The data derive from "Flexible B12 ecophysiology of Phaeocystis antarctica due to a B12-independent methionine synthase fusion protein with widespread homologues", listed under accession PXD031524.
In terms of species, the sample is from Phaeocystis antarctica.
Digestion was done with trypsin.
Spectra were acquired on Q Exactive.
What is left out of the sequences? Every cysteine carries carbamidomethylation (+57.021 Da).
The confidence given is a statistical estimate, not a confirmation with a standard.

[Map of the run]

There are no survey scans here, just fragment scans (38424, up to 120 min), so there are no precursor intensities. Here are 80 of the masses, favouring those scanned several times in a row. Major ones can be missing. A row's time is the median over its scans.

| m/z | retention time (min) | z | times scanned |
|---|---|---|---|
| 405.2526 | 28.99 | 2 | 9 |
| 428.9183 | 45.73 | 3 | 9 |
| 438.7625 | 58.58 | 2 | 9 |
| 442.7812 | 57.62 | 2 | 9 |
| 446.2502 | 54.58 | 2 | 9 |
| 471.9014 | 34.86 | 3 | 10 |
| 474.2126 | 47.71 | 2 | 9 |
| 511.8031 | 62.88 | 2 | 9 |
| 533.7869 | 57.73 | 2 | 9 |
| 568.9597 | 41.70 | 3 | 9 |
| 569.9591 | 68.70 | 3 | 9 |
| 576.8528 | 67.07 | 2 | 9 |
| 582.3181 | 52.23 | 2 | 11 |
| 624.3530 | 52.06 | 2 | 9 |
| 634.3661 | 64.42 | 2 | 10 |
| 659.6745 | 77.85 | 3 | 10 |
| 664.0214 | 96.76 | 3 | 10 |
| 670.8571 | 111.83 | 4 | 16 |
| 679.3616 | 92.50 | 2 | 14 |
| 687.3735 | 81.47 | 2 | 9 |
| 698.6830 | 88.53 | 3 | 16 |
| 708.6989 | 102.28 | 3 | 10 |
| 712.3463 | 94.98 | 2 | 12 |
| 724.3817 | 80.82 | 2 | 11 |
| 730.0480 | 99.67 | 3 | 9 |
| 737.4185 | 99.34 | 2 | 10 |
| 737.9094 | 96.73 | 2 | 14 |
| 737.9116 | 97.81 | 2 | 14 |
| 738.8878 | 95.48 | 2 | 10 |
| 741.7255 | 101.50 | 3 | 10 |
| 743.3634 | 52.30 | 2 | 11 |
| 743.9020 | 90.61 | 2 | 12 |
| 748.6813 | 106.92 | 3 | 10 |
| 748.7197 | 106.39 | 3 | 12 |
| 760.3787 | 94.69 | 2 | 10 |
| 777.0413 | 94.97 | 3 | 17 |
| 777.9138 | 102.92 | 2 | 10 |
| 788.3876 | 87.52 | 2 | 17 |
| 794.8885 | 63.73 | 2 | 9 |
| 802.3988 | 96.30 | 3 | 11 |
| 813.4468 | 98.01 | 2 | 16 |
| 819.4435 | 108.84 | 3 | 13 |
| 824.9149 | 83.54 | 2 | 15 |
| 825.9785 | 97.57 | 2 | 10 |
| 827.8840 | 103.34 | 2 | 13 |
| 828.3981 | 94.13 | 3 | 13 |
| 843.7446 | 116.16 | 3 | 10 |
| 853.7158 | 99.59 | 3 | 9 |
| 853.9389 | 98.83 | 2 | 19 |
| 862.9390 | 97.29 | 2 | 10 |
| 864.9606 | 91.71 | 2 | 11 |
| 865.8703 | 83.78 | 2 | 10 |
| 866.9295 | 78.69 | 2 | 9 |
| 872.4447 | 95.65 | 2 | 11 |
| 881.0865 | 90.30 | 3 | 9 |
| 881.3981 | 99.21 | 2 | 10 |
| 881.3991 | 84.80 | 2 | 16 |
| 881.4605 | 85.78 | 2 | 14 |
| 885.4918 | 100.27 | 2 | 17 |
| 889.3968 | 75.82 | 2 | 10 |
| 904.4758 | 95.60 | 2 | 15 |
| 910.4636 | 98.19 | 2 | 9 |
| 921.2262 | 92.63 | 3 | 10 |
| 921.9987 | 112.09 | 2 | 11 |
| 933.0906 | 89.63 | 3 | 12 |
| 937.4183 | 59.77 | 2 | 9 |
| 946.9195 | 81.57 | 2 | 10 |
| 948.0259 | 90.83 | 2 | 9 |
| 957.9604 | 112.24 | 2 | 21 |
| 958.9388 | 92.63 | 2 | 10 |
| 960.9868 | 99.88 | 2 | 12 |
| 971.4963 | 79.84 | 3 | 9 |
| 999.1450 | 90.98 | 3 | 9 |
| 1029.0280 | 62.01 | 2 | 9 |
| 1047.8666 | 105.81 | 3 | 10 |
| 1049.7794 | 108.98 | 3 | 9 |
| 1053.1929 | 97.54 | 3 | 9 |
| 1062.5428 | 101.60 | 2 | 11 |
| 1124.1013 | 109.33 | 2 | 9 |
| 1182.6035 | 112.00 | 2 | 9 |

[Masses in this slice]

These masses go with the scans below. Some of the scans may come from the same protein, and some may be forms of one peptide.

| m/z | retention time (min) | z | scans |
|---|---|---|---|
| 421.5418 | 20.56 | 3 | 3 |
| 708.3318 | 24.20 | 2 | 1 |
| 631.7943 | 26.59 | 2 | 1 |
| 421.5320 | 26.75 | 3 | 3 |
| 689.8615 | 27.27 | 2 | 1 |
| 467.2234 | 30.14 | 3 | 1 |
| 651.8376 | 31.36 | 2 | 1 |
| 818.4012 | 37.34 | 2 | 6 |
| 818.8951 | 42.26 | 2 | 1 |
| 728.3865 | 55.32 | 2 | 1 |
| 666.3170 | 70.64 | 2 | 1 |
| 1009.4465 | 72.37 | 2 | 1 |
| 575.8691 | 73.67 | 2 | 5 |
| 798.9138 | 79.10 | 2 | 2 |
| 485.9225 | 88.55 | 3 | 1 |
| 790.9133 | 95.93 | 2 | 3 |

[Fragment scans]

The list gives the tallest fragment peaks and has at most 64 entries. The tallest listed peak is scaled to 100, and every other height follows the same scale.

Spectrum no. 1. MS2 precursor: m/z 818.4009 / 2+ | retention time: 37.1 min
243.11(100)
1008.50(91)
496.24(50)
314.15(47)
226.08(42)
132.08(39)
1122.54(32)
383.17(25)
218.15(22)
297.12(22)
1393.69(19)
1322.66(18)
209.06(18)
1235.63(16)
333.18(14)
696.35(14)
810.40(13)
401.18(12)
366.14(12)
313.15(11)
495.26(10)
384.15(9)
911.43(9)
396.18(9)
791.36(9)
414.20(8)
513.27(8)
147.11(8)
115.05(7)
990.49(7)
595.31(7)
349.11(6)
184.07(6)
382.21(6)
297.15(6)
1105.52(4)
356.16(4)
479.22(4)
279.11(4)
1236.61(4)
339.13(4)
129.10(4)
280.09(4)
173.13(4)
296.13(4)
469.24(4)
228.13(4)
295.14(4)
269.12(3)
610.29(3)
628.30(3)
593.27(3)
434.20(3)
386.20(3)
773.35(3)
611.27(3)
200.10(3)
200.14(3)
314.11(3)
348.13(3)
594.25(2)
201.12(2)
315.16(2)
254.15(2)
Match: NQASLNPTNTVYDAK (confident)
Source protein: Uncharacterized protein (PANT1444_LOCUS8548, A0A7S0EII7)
Matched peaks: y1-H2O+ 129.10 | y1+ 147.11 | QA internal 200.10 | y2-H2O+ 200.14 | y2-NH3+ 201.12 | y2+ 218.15 | b2-NH3+ 226.08 | LN internal 228.13 | b2+ 243.11 | NPT-H2O internal 295.14 | b3-H2O+ 296.13 | b3-NH3+ 297.12 | NPT internal 313.15 | b3+ 314.15 | y3-H2O+ 315.16 | y3+ 333.18 | b4-H2O+ 383.17 | b4-NH3+ 384.15 | ASLN internal 386.20 | b4+ 401.18 | PTNT internal 414.20 | y4+ 496.24 | PTNTV internal 513.27 | y5+ 595.31 | b6-H2O+ 610.29 | b6-NH3+ 611.27 | b6+ 628.30 | y6+ 696.35 | y7+ 810.40 | y8+ 911.43 | y9-H2O+ 990.49 | y9+ 1008.50 | y10-NH3+ 1105.52 | y10+ 1122.54 | y11+ 1235.63 | y12+ 1322.66 | y13+ 1393.69

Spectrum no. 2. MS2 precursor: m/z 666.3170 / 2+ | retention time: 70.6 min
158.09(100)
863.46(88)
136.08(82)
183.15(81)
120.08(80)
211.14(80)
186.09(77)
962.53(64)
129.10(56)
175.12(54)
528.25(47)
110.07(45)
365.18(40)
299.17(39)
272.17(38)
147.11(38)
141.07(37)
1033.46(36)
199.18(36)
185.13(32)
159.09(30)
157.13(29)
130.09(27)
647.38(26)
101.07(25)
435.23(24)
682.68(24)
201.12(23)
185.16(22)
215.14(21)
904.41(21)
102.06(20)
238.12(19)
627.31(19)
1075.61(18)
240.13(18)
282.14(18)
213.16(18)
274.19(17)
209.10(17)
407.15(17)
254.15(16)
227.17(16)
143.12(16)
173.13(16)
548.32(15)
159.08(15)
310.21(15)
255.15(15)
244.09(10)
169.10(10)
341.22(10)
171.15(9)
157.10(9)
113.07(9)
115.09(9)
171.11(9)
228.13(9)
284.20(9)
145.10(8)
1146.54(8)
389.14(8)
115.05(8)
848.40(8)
Match: NALENYVYSMK (confident)
Source protein: Uncharacterized protein (PANT1444_LOCUS8548, A0A7S0EII7)
Matched peaks: imm(E) 102.06 | y1-H2O+ 129.10 | y1-NH3+ 130.09 | imm(Y) 136.08 | y1+ 147.11 | a2+ 158.09 | b2+ 186.09 | b3-NH3+ 282.14 | b3+ 299.17 | y3+ 365.18 | ENY-H2O internal 389.14 | ENY internal 407.15 | y4+ 528.25 | y5+ 627.31 | y7+ 904.41 | y8+ 1033.46 | y9+ 1146.54
Probable second peptide in the scan: GTPLVSEVLYPR, 2+, precursor 665.87. Ions: b2+ 159.08 | y1+ 175.12 | y2+ 272.17 | y3+ 435.23 | y4+ 548.32 | y5+ 647.38 | y7+ 863.46 | y8+ 962.53 | y9+ 1075.61

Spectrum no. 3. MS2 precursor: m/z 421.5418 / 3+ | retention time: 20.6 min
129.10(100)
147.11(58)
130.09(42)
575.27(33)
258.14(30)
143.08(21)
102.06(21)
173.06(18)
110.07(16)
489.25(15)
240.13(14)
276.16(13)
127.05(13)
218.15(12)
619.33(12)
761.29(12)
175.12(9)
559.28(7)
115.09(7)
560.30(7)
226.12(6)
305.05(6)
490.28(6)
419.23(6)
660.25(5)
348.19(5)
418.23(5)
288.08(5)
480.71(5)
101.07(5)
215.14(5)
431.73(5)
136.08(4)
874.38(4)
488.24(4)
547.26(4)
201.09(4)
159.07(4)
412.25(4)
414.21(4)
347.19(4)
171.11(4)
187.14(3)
Match: IGDDDKETIEK (confident)
Source protein: Uncharacterized protein (PANT1444_LOCUS8548, A0A7S0EII7)
Matched peaks: imm(E) 102.06 | y1-H2O+ 129.10 | y1-NH3+ 130.09 | y1+ 147.11 | b2+ 171.11 | a3+ 258.14 | y2+ 276.16 | GDD internal 288.08 | y7++ 431.73 | y4+ 490.28 | y10++ 575.27 | y5+ 619.33 | b8+ 874.38

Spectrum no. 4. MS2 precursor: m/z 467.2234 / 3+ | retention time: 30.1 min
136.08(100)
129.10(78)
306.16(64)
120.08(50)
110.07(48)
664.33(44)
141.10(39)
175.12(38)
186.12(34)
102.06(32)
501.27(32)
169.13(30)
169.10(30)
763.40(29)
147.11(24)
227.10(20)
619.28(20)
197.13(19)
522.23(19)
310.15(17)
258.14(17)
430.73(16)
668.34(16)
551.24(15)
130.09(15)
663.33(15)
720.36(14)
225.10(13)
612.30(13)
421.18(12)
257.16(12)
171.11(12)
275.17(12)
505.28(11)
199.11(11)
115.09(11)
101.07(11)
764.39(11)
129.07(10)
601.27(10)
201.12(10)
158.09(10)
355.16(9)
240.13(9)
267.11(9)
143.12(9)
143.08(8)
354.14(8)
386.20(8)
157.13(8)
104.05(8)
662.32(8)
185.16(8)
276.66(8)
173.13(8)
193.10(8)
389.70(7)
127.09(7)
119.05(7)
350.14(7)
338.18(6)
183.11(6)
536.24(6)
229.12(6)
Match: ISHELSNPTDMR (confident)
Source protein: ATP-grasp domain-containing protein (PANT1444_LOCUS1852, A0A7S0H792)
Matched peaks: imm(E) 102.06 | imm(M) 104.05 | imm(H) 110.07 | y1-NH3+ 158.09 | a2+ 173.13 | y1+ 175.12 | b2-H2O+ 183.11 | b2+ 201.12 | y2+ 306.16 | y5++ 310.15 | b3+ 338.18 | SHE internal 354.14 | y3+ 421.18 | y4+ 522.23 | y5-H2O+ 601.27 | y5+ 619.28

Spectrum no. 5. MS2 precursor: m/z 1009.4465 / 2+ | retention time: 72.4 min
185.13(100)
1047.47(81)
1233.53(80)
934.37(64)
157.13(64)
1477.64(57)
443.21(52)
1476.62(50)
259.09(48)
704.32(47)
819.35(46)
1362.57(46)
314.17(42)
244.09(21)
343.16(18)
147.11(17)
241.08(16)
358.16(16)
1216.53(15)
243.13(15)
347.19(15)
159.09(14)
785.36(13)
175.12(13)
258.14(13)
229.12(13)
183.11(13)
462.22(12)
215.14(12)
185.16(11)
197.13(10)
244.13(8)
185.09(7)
Match: ALEEVNEWLDDNQDAEK (probable)
Source protein: Uncharacterized protein (PANT1444_LOCUS8548, A0A7S0EII7)
Matched peaks: y1+ 147.11 | a2+ 157.13 | imm(W) 159.09 | b2+ 185.13 | LE-CO internal 215.14 | EV internal 229.12 | EE-H2O internal 241.08 | LE internal 243.13 | NE internal 244.09 | y2-H2O+ 258.14 | EE internal 259.09 | b3+ 314.17 | EVN internal 343.16 | y3+ 347.19 | EEV internal 358.16 | b4+ 443.21 | y4+ 462.22 | y6+ 704.32 | b7+ 785.36 | y7+ 819.35 | y8+ 934.37 | y9+ 1047.47 | y10+ 1233.53 | y11+ 1362.57 | y12+ 1476.62 | y12+ iso1 1477.64

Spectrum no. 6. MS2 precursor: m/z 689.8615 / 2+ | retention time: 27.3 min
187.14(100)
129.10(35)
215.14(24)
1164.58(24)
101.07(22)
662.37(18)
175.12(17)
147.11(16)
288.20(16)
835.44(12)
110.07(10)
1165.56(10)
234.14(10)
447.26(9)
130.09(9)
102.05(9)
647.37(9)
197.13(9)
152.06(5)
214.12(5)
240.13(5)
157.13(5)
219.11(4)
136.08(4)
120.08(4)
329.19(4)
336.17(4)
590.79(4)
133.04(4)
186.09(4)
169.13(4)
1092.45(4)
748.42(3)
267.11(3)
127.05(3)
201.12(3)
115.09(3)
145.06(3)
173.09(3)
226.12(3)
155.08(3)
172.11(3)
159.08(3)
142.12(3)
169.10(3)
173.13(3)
Match: TISGGQSTSLNVSK (confident)
Source protein: cGMP-dependent protein kinase (PANT1444_LOCUS8596, A0A7S0HLR9)
Matched peaks: imm(Q) 101.07 | SG-H2O internal 127.05 | y1-H2O+ 129.10 | y1-NH3+ 130.09 | SG internal 145.06 | y1+ 147.11 | IS-CO internal 173.13 | GQ internal 186.09 | a2+ 187.14 | b2-H2O+ 197.13 | IS internal 201.12 | NV internal 214.12 | b2+ 215.14 | y2+ 234.14 | y4+ 447.26 | y6+ 647.37 | y7+ 748.42 | y8+ 835.44 | y12+ 1164.58

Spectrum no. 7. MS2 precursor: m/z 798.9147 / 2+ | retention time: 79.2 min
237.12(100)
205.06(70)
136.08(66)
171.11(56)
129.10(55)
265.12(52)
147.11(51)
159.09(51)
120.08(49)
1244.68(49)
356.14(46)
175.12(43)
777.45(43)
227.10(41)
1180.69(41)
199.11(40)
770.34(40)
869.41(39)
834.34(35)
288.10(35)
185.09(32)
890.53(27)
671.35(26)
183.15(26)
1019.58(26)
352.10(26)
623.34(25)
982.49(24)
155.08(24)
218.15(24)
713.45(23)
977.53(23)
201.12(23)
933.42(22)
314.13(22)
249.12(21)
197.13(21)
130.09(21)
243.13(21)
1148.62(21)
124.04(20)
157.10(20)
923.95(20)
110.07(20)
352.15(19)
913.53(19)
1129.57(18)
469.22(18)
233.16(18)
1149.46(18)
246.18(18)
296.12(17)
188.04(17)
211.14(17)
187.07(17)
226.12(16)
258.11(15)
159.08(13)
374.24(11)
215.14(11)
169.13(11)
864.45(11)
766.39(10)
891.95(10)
Match: TYSPEEISAM[Oxidation]ILVK (confident)
Source protein: Uncharacterized protein (PANT1444_LOCUS8548, A0A7S0EII7)
Matched peaks: y1-H2O+ 129.10 | y1-NH3+ 130.09 | imm(Y) 136.08 | y1+ 147.11 | a2+ 237.12 | y2+ 246.18 | b2+ 265.12 | SPE-H2O internal 296.12 | SPE internal 314.13 | b3+ 352.15 | PEE internal 356.14 | PEEI internal 469.22 | y11++ 623.34 | y7-CH4SO+ 713.45 | y7+ 777.45 | y8+ 890.53 | y9+ 1019.58 | y10+ 1148.62

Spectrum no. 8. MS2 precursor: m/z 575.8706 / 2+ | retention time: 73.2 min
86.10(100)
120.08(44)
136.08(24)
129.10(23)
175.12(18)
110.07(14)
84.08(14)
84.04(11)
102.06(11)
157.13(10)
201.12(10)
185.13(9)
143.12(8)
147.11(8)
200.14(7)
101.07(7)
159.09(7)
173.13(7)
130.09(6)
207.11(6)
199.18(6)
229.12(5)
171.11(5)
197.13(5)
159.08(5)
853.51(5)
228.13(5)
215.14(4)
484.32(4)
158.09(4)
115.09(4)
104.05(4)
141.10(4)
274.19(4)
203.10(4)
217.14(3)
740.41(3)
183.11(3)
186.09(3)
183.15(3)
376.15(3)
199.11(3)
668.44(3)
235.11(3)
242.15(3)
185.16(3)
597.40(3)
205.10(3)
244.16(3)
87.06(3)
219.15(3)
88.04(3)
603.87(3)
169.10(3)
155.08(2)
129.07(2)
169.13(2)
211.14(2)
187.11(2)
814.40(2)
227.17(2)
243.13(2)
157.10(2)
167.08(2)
Match: LALGQALPVIR (confident)
Source protein: ATP-grasp domain-containing protein (PANT1444_LOCUS1852, A0A7S0H792)
Matched peaks: imm(Q-NH3) 84.04 | imm(L/I) 86.10 | imm(Q) 101.07 | a2+ 157.13 | y1-NH3+ 158.09 | y1+ 175.12 | b2+ 185.13 | ALG internal 242.15 | y4+ 484.32 | y5+ 597.40 | y6+ 668.44 | y8+ 853.51

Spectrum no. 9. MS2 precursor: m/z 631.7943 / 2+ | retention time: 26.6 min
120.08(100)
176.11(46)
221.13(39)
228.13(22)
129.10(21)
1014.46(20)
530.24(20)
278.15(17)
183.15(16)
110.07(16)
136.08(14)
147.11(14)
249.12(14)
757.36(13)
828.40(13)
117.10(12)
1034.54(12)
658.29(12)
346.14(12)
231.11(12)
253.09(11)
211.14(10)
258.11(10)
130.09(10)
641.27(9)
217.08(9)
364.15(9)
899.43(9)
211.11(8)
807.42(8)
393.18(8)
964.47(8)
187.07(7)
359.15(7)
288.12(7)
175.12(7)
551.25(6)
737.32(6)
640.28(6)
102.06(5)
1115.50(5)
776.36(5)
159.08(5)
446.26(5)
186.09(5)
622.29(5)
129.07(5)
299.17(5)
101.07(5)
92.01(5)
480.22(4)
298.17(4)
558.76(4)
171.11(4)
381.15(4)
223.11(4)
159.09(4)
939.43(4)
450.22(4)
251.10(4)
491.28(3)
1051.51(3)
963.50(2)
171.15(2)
Match: FTDAAVQHDMK (confident)
Source protein: Uncharacterized protein (PANT1444_LOCUS8548, A0A7S0EII7)
Matched peaks: imm(Q) 101.07 | imm(H) 110.07 | imm(F) 120.08 | y1-H2O+ 129.10 | y1-NH3+ 130.09 | y1+ 147.11 | DA-CO internal 159.08 | AV internal 171.11 | DA internal 187.07 | TD internal 217.08 | a2+ 221.13 | VQ internal 228.13 | b2-H2O+ 231.11 | b2+ 249.12 | HD internal 253.09 | DAA internal 258.11 | y2+ 278.15 | TDA internal 288.12 | AVQ internal 299.17 | b3-H2O+ 346.14 | TDAA internal 359.15 | b3+ 364.15 | QHD internal 381.15 | y3+ 393.18 | y8++ 450.22 | VQHD internal 480.22 | y4+ 530.24 | y5-H2O+ 640.28 | y5-NH3+ 641.27 | y5+ 658.29 | y6+ 757.36 | y7+ 828.40 | y8+ 899.43 | y9+ 1014.46

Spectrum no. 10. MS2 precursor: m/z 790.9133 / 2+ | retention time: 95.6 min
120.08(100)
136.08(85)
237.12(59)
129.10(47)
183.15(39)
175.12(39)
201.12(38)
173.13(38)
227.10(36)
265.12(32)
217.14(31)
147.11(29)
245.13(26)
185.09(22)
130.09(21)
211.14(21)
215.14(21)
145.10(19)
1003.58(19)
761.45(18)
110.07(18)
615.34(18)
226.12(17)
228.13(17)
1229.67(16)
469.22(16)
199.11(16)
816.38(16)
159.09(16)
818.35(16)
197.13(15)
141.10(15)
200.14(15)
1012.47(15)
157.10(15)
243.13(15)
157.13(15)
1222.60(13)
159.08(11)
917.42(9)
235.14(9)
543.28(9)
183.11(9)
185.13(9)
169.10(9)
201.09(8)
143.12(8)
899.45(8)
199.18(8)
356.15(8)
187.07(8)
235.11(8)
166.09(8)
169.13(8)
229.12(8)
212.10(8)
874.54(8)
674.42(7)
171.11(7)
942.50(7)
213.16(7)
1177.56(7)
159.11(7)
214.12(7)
Relative to scan 7, the neutral mass is about 16.00 Da lighter. Shared peaks include scan 7's b2+ and y1+. Shifted by that mass, divided by the ion's charge: scan 7's y7+ to 761.45, y8+ to 874.54, y9+ to 1003.58, y11++ to 615.34.
Match: TYSPEEISAMILVK (confident)
Source protein: Uncharacterized protein (PANT1444_LOCUS8548, A0A7S0EII7)
Matched peaks: y1-H2O+ 129.10 | y1-NH3+ 130.09 | imm(Y) 136.08 | y1+ 147.11 | a2+ 237.12 | b2+ 265.12 | PEE internal 356.15 | PEEI internal 469.22 | y11++ 615.34 | y6+ 674.42 | y7+ 761.45 | y8+ 874.54 | y9+ 1003.58 | y11+ 1229.67

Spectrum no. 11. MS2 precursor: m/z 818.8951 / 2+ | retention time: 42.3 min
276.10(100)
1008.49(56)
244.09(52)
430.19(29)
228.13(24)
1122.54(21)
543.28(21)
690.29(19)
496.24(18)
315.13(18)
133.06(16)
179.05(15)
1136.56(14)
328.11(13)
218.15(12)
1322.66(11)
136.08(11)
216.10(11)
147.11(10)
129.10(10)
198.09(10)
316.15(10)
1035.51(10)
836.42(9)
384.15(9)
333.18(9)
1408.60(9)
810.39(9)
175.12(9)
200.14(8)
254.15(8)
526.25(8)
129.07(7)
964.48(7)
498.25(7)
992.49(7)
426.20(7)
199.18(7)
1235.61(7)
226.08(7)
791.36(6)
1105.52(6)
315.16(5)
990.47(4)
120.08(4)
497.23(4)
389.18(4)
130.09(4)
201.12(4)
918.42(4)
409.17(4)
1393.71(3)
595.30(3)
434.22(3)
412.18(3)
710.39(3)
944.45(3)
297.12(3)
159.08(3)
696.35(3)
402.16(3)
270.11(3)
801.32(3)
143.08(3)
Against scan 1, this peptide measures about 0.99 Da heavier. The peaks in common include that scan's y5+, y6+, y7+, y9+, y10+, y11+, y12+ and y13+. Moved by the same mass: scan 1's b2+ to 244.09, b3+ to 315.13, b4+ to 402.16.
Match: N[Deamidated]QASLNPTNTVYDAK (likely); NQ[Deamidated]ASLNPTNTVYDAK (unlikely)
These differ only in where the modification sits.
Source protein: Uncharacterized protein (PANT1444_LOCUS8548, A0A7S0EII7)
Matched peaks, assuming the first: y1-H2O+ 129.10 | y1-NH3+ 130.09 | imm(Y) 136.08 | y1+ 147.11 | AS internal 159.08 | y2-H2O+ 200.14 | y2-NH3+ 201.12 | a2+ 216.10 | y2+ 218.15 | b2-H2O+ 226.08 | LN internal 228.13 | b2+ 244.09 | b3-H2O+ 297.12 | b3+ 315.13 | y3-H2O+ 315.16 | y3-NH3+ 316.15 | y3+ 333.18 | b4-H2O+ 384.15 | b4+ 402.16 | y4+ 496.24 | b5-H2O+ 497.23 | y5+ 595.30 | y6+ 696.35 | y7+ 810.39 | y9+ 1008.49 | y10-NH3+ 1105.52 | y10+ 1122.54 | y11+ 1235.61 | y12+ 1322.66 | y13+ 1393.71

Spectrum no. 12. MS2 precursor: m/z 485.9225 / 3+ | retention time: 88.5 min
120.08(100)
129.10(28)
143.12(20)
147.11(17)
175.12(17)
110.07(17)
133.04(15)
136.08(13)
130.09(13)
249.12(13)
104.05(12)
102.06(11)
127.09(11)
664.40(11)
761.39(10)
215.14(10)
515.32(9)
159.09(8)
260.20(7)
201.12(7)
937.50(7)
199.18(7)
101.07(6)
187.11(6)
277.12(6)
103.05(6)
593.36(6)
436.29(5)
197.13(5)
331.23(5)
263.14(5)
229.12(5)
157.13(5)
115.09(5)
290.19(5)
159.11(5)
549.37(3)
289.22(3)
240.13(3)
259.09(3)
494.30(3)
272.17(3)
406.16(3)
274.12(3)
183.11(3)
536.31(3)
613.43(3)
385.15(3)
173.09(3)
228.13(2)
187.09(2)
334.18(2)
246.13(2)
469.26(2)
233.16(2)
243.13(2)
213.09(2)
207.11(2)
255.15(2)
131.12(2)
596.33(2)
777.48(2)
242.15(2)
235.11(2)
Match: FEELCIDLFK[Methyl]K (probable)
Source protein: Uncharacterized protein (PANT1444_LOCUS8548, A0A7S0EII7)
Matched peaks: imm(E) 102.06 | imm(F) 120.08 | y1-H2O+ 129.10 | y1-NH3+ 130.09 | imm(C(cam)) 133.04 | y1+ 147.11 | a2+ 249.12 | b2+ 277.12 | y2+ 289.22 | b3+ 406.16 | y3+ 436.29 | y7++ 469.26 | y4+ 549.37 | y5+ 664.40 | y6+ 777.48 | y7+ 937.50

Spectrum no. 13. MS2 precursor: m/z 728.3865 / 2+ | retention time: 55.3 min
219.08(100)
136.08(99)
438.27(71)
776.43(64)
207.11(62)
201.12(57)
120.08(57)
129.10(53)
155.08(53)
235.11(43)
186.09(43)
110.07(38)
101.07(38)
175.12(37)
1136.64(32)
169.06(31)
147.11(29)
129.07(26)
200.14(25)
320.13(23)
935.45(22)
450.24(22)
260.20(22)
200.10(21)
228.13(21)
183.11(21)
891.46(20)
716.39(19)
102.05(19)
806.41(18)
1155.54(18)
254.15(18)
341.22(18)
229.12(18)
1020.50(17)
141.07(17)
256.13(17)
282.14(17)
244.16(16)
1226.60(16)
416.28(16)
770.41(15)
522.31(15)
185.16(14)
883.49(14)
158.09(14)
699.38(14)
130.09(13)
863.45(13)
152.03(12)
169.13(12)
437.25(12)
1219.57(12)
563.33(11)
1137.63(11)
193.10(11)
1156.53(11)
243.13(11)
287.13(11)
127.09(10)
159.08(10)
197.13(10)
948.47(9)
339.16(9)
Match: M[Oxidation]ATPGVLGFQPPPK (confident)
Source protein: ATP-grasp domain-containing protein (PANT1444_LOCUS1852, A0A7S0H792)
Matched peaks: imm(Q) 101.07 | imm(F) 120.08 | y1-H2O+ 129.10 | y1-NH3+ 130.09 | y1+ 147.11 | b2-CH4SO+ 155.08 | b2+ 219.08 | y2+ 244.16 | PGV internal 254.15 | b3-CH4SO+ 256.13 | b3+ 320.13 | y3+ 341.22 | y4+ 438.27 | y7+ 770.41 | y11+ 1136.64
Probable second peptide in the scan: AYAQEDPLEVYR, 2+, precursor 727.35. Ions: y1+ 175.12 | b2+ 235.11 | y3+ 437.25 | y6+ 776.43 | y7+ 891.46 | y8+ 1020.50

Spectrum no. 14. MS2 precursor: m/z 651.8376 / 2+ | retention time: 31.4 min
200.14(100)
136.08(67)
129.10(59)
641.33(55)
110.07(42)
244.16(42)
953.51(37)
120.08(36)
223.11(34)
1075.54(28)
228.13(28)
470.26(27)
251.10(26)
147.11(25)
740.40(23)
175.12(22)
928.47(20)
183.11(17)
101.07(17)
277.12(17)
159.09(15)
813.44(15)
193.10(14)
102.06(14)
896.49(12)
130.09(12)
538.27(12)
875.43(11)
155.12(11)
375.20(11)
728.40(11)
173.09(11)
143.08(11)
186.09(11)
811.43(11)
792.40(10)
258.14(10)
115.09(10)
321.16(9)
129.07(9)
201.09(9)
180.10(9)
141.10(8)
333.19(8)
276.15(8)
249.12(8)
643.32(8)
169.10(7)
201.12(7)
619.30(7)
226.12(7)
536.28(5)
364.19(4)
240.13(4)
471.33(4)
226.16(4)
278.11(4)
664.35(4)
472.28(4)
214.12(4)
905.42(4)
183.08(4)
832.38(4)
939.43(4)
Match: NLFDGSAKPEPK (confident)
Source protein: Protein kinase domain-containing protein (PANT1444_LOCUS2149, A0A7S0E1D5)
Matched peaks: imm(E) 102.06 | imm(F) 120.08 | y1-H2O+ 129.10 | y1-NH3+ 130.09 | y1+ 147.11 | a2+ 200.14 | y2-H2O+ 226.16 | b2+ 228.13 | y2+ 244.16 | b3+ 375.20 | y4+ 470.26 | y10++ 538.27 | prec-NH3++ 643.32 | y8+ 813.44 | y9+ 928.47 | y10+ 1075.54

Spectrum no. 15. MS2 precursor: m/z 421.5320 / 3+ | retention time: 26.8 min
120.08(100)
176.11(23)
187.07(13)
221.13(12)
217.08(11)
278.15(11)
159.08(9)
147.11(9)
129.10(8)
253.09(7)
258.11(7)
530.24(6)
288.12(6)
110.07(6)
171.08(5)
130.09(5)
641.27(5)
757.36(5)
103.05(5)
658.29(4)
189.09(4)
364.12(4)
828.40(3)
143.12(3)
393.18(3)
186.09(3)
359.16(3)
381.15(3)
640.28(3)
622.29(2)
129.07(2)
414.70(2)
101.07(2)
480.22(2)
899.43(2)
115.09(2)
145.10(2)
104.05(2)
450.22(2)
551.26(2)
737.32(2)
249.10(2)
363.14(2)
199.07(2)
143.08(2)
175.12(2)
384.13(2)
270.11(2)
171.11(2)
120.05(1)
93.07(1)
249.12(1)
The same neutral mass as scan 9, in a different charge state and at about the same time. The peaks in common include that scan's y2+, y3+, y4+, y5+, y6+, y7+, y8+ and y8++.
Match: FTDAAVQHDMK (confident)
Source protein: Uncharacterized protein (PANT1444_LOCUS8548, A0A7S0EII7)
Matched peaks: imm(Q) 101.07 | imm(M) 104.05 | imm(H) 110.07 | AA-CO internal 115.09 | imm(F) 120.08 | y1-H2O+ 129.10 | y1-NH3+ 130.09 | AA internal 143.08 | AV-CO internal 143.12 | y1+ 147.11 | DA-CO internal 159.08 | AV internal 171.11 | DA internal 187.07 | TD-CO internal 189.09 | TD-H2O internal 199.07 | TD internal 217.08 | a2+ 221.13 | b2+ 249.12 | HD internal 253.09 | DAA internal 258.11 | TDA-H2O internal 270.11 | y2+ 278.15 | TDA internal 288.12 | TDAA internal 359.16 | QHD internal 381.15 | HDM internal 384.13 | y3+ 393.18 | y7++ 414.70 | y8++ 450.22 | VQHD internal 480.22 | y4+ 530.24 | y5-H2O+ 640.28 | y5-NH3+ 641.27 | y5+ 658.29 | y6+ 757.36 | y7+ 828.40 | y8+ 899.43

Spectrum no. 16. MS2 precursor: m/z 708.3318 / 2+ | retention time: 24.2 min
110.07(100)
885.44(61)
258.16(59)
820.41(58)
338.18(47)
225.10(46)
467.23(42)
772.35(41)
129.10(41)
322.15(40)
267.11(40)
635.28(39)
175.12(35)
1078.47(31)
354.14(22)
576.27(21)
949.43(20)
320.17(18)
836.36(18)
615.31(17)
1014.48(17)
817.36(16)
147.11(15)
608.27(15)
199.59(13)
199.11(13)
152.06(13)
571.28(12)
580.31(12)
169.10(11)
Relative to scan 4, this peptide measures about 16.00 Da heavier. Shared peaks include scan 4's b3+ and y1+. Shifted by that mass: scan 4's y2+ to 322.15, y5+ to 635.28.
Match: ISHELSNPTDM[Oxidation]R (confident)
Source protein: ATP-grasp domain-containing protein (PANT1444_LOCUS1852, A0A7S0H792)
Matched peaks: imm(H) 110.07 | y1+ 175.12 | PT internal 199.11 | SH internal 225.10 | y2-CH4SO+ 258.16 | HE internal 267.11 | b3-H2O+ 320.17 | y2+ 322.15 | b3+ 338.18 | SHE internal 354.14 | b4+ 467.23 | y10-CH4SO++ 576.27 | b5+ 580.31 | y10++ 608.27 | y5+ 635.28 | y7-CH4SO+ 772.35 | y7+ 836.36 | y8-CH4SO+ 885.44 | y8+ 949.43 | y9-CH4SO+ 1014.48 | y9+ 1078.47

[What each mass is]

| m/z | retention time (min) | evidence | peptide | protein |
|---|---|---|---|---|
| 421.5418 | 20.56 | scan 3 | IGDDDKETIEK | Uncharacterized protein (A0A7S0EII7) |
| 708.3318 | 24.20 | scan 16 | ISHELSNPTDM[Oxidation]R | ATP-grasp domain-containing protein (A0A7S0H792) |
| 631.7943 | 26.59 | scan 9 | FTDAAVQHDMK | Uncharacterized protein (A0A7S0EII7) |
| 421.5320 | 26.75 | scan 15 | FTDAAVQHDMK | Uncharacterized protein (A0A7S0EII7) |
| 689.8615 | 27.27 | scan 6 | TISGGQSTSLNVSK | cGMP-dependent protein kinase (A0A7S0HLR9) |
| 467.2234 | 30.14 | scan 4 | ISHELSNPTDMR | ATP-grasp domain-containing protein (A0A7S0H792) |
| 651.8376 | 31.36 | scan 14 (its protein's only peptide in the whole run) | NLFDGSAKPEPK | Protein kinase domain-containing protein (A0A7S0E1D5) (rests on one peptide) |
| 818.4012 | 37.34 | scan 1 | NQASLNPTNTVYDAK | Uncharacterized protein (A0A7S0EII7) |
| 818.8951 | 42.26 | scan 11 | N[Deamidated]QASLNPTNTVYDAK (site uncertain) | Uncharacterized protein (A0A7S0EII7) |
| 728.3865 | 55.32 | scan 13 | M[Oxidation]ATPGVLGFQPPPK | ATP-grasp domain-containing protein (A0A7S0H792) |
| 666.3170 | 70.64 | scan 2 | NALENYVYSMK | Uncharacterized protein (A0A7S0EII7) |
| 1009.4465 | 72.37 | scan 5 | ALEEVNEWLDDNQDAEK | Uncharacterized protein (A0A7S0EII7) |
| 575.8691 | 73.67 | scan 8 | LALGQALPVIR | ATP-grasp domain-containing protein (A0A7S0H792) |
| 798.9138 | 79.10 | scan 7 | TYSPEEISAM[Oxidation]ILVK | Uncharacterized protein (A0A7S0EII7) |
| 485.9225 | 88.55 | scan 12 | FEELCIDLFK[Methyl]K | Uncharacterized protein (A0A7S0EII7) |
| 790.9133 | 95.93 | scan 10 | TYSPEEISAMILVK | Uncharacterized protein (A0A7S0EII7) |

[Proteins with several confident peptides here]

- Scans 1, 2, 3, 5, 7, 9, 10, 11, 12 and 15: 7 peptides of Uncharacterized protein (PANT1444_LOCUS8548, A0A7S0EII7). These scans cover residues 98-112, 119-129, 154-167, 342-352, 580-590 and 604-631 of its 678 residues.
- Scans 4, 8, 13 and 16: 3 peptides of ATP-grasp domain-containing protein (PANT1444_LOCUS1852, A0A7S0H792). These scans cover residues 152-162, 226-239 and 250-261 of its 446 residues.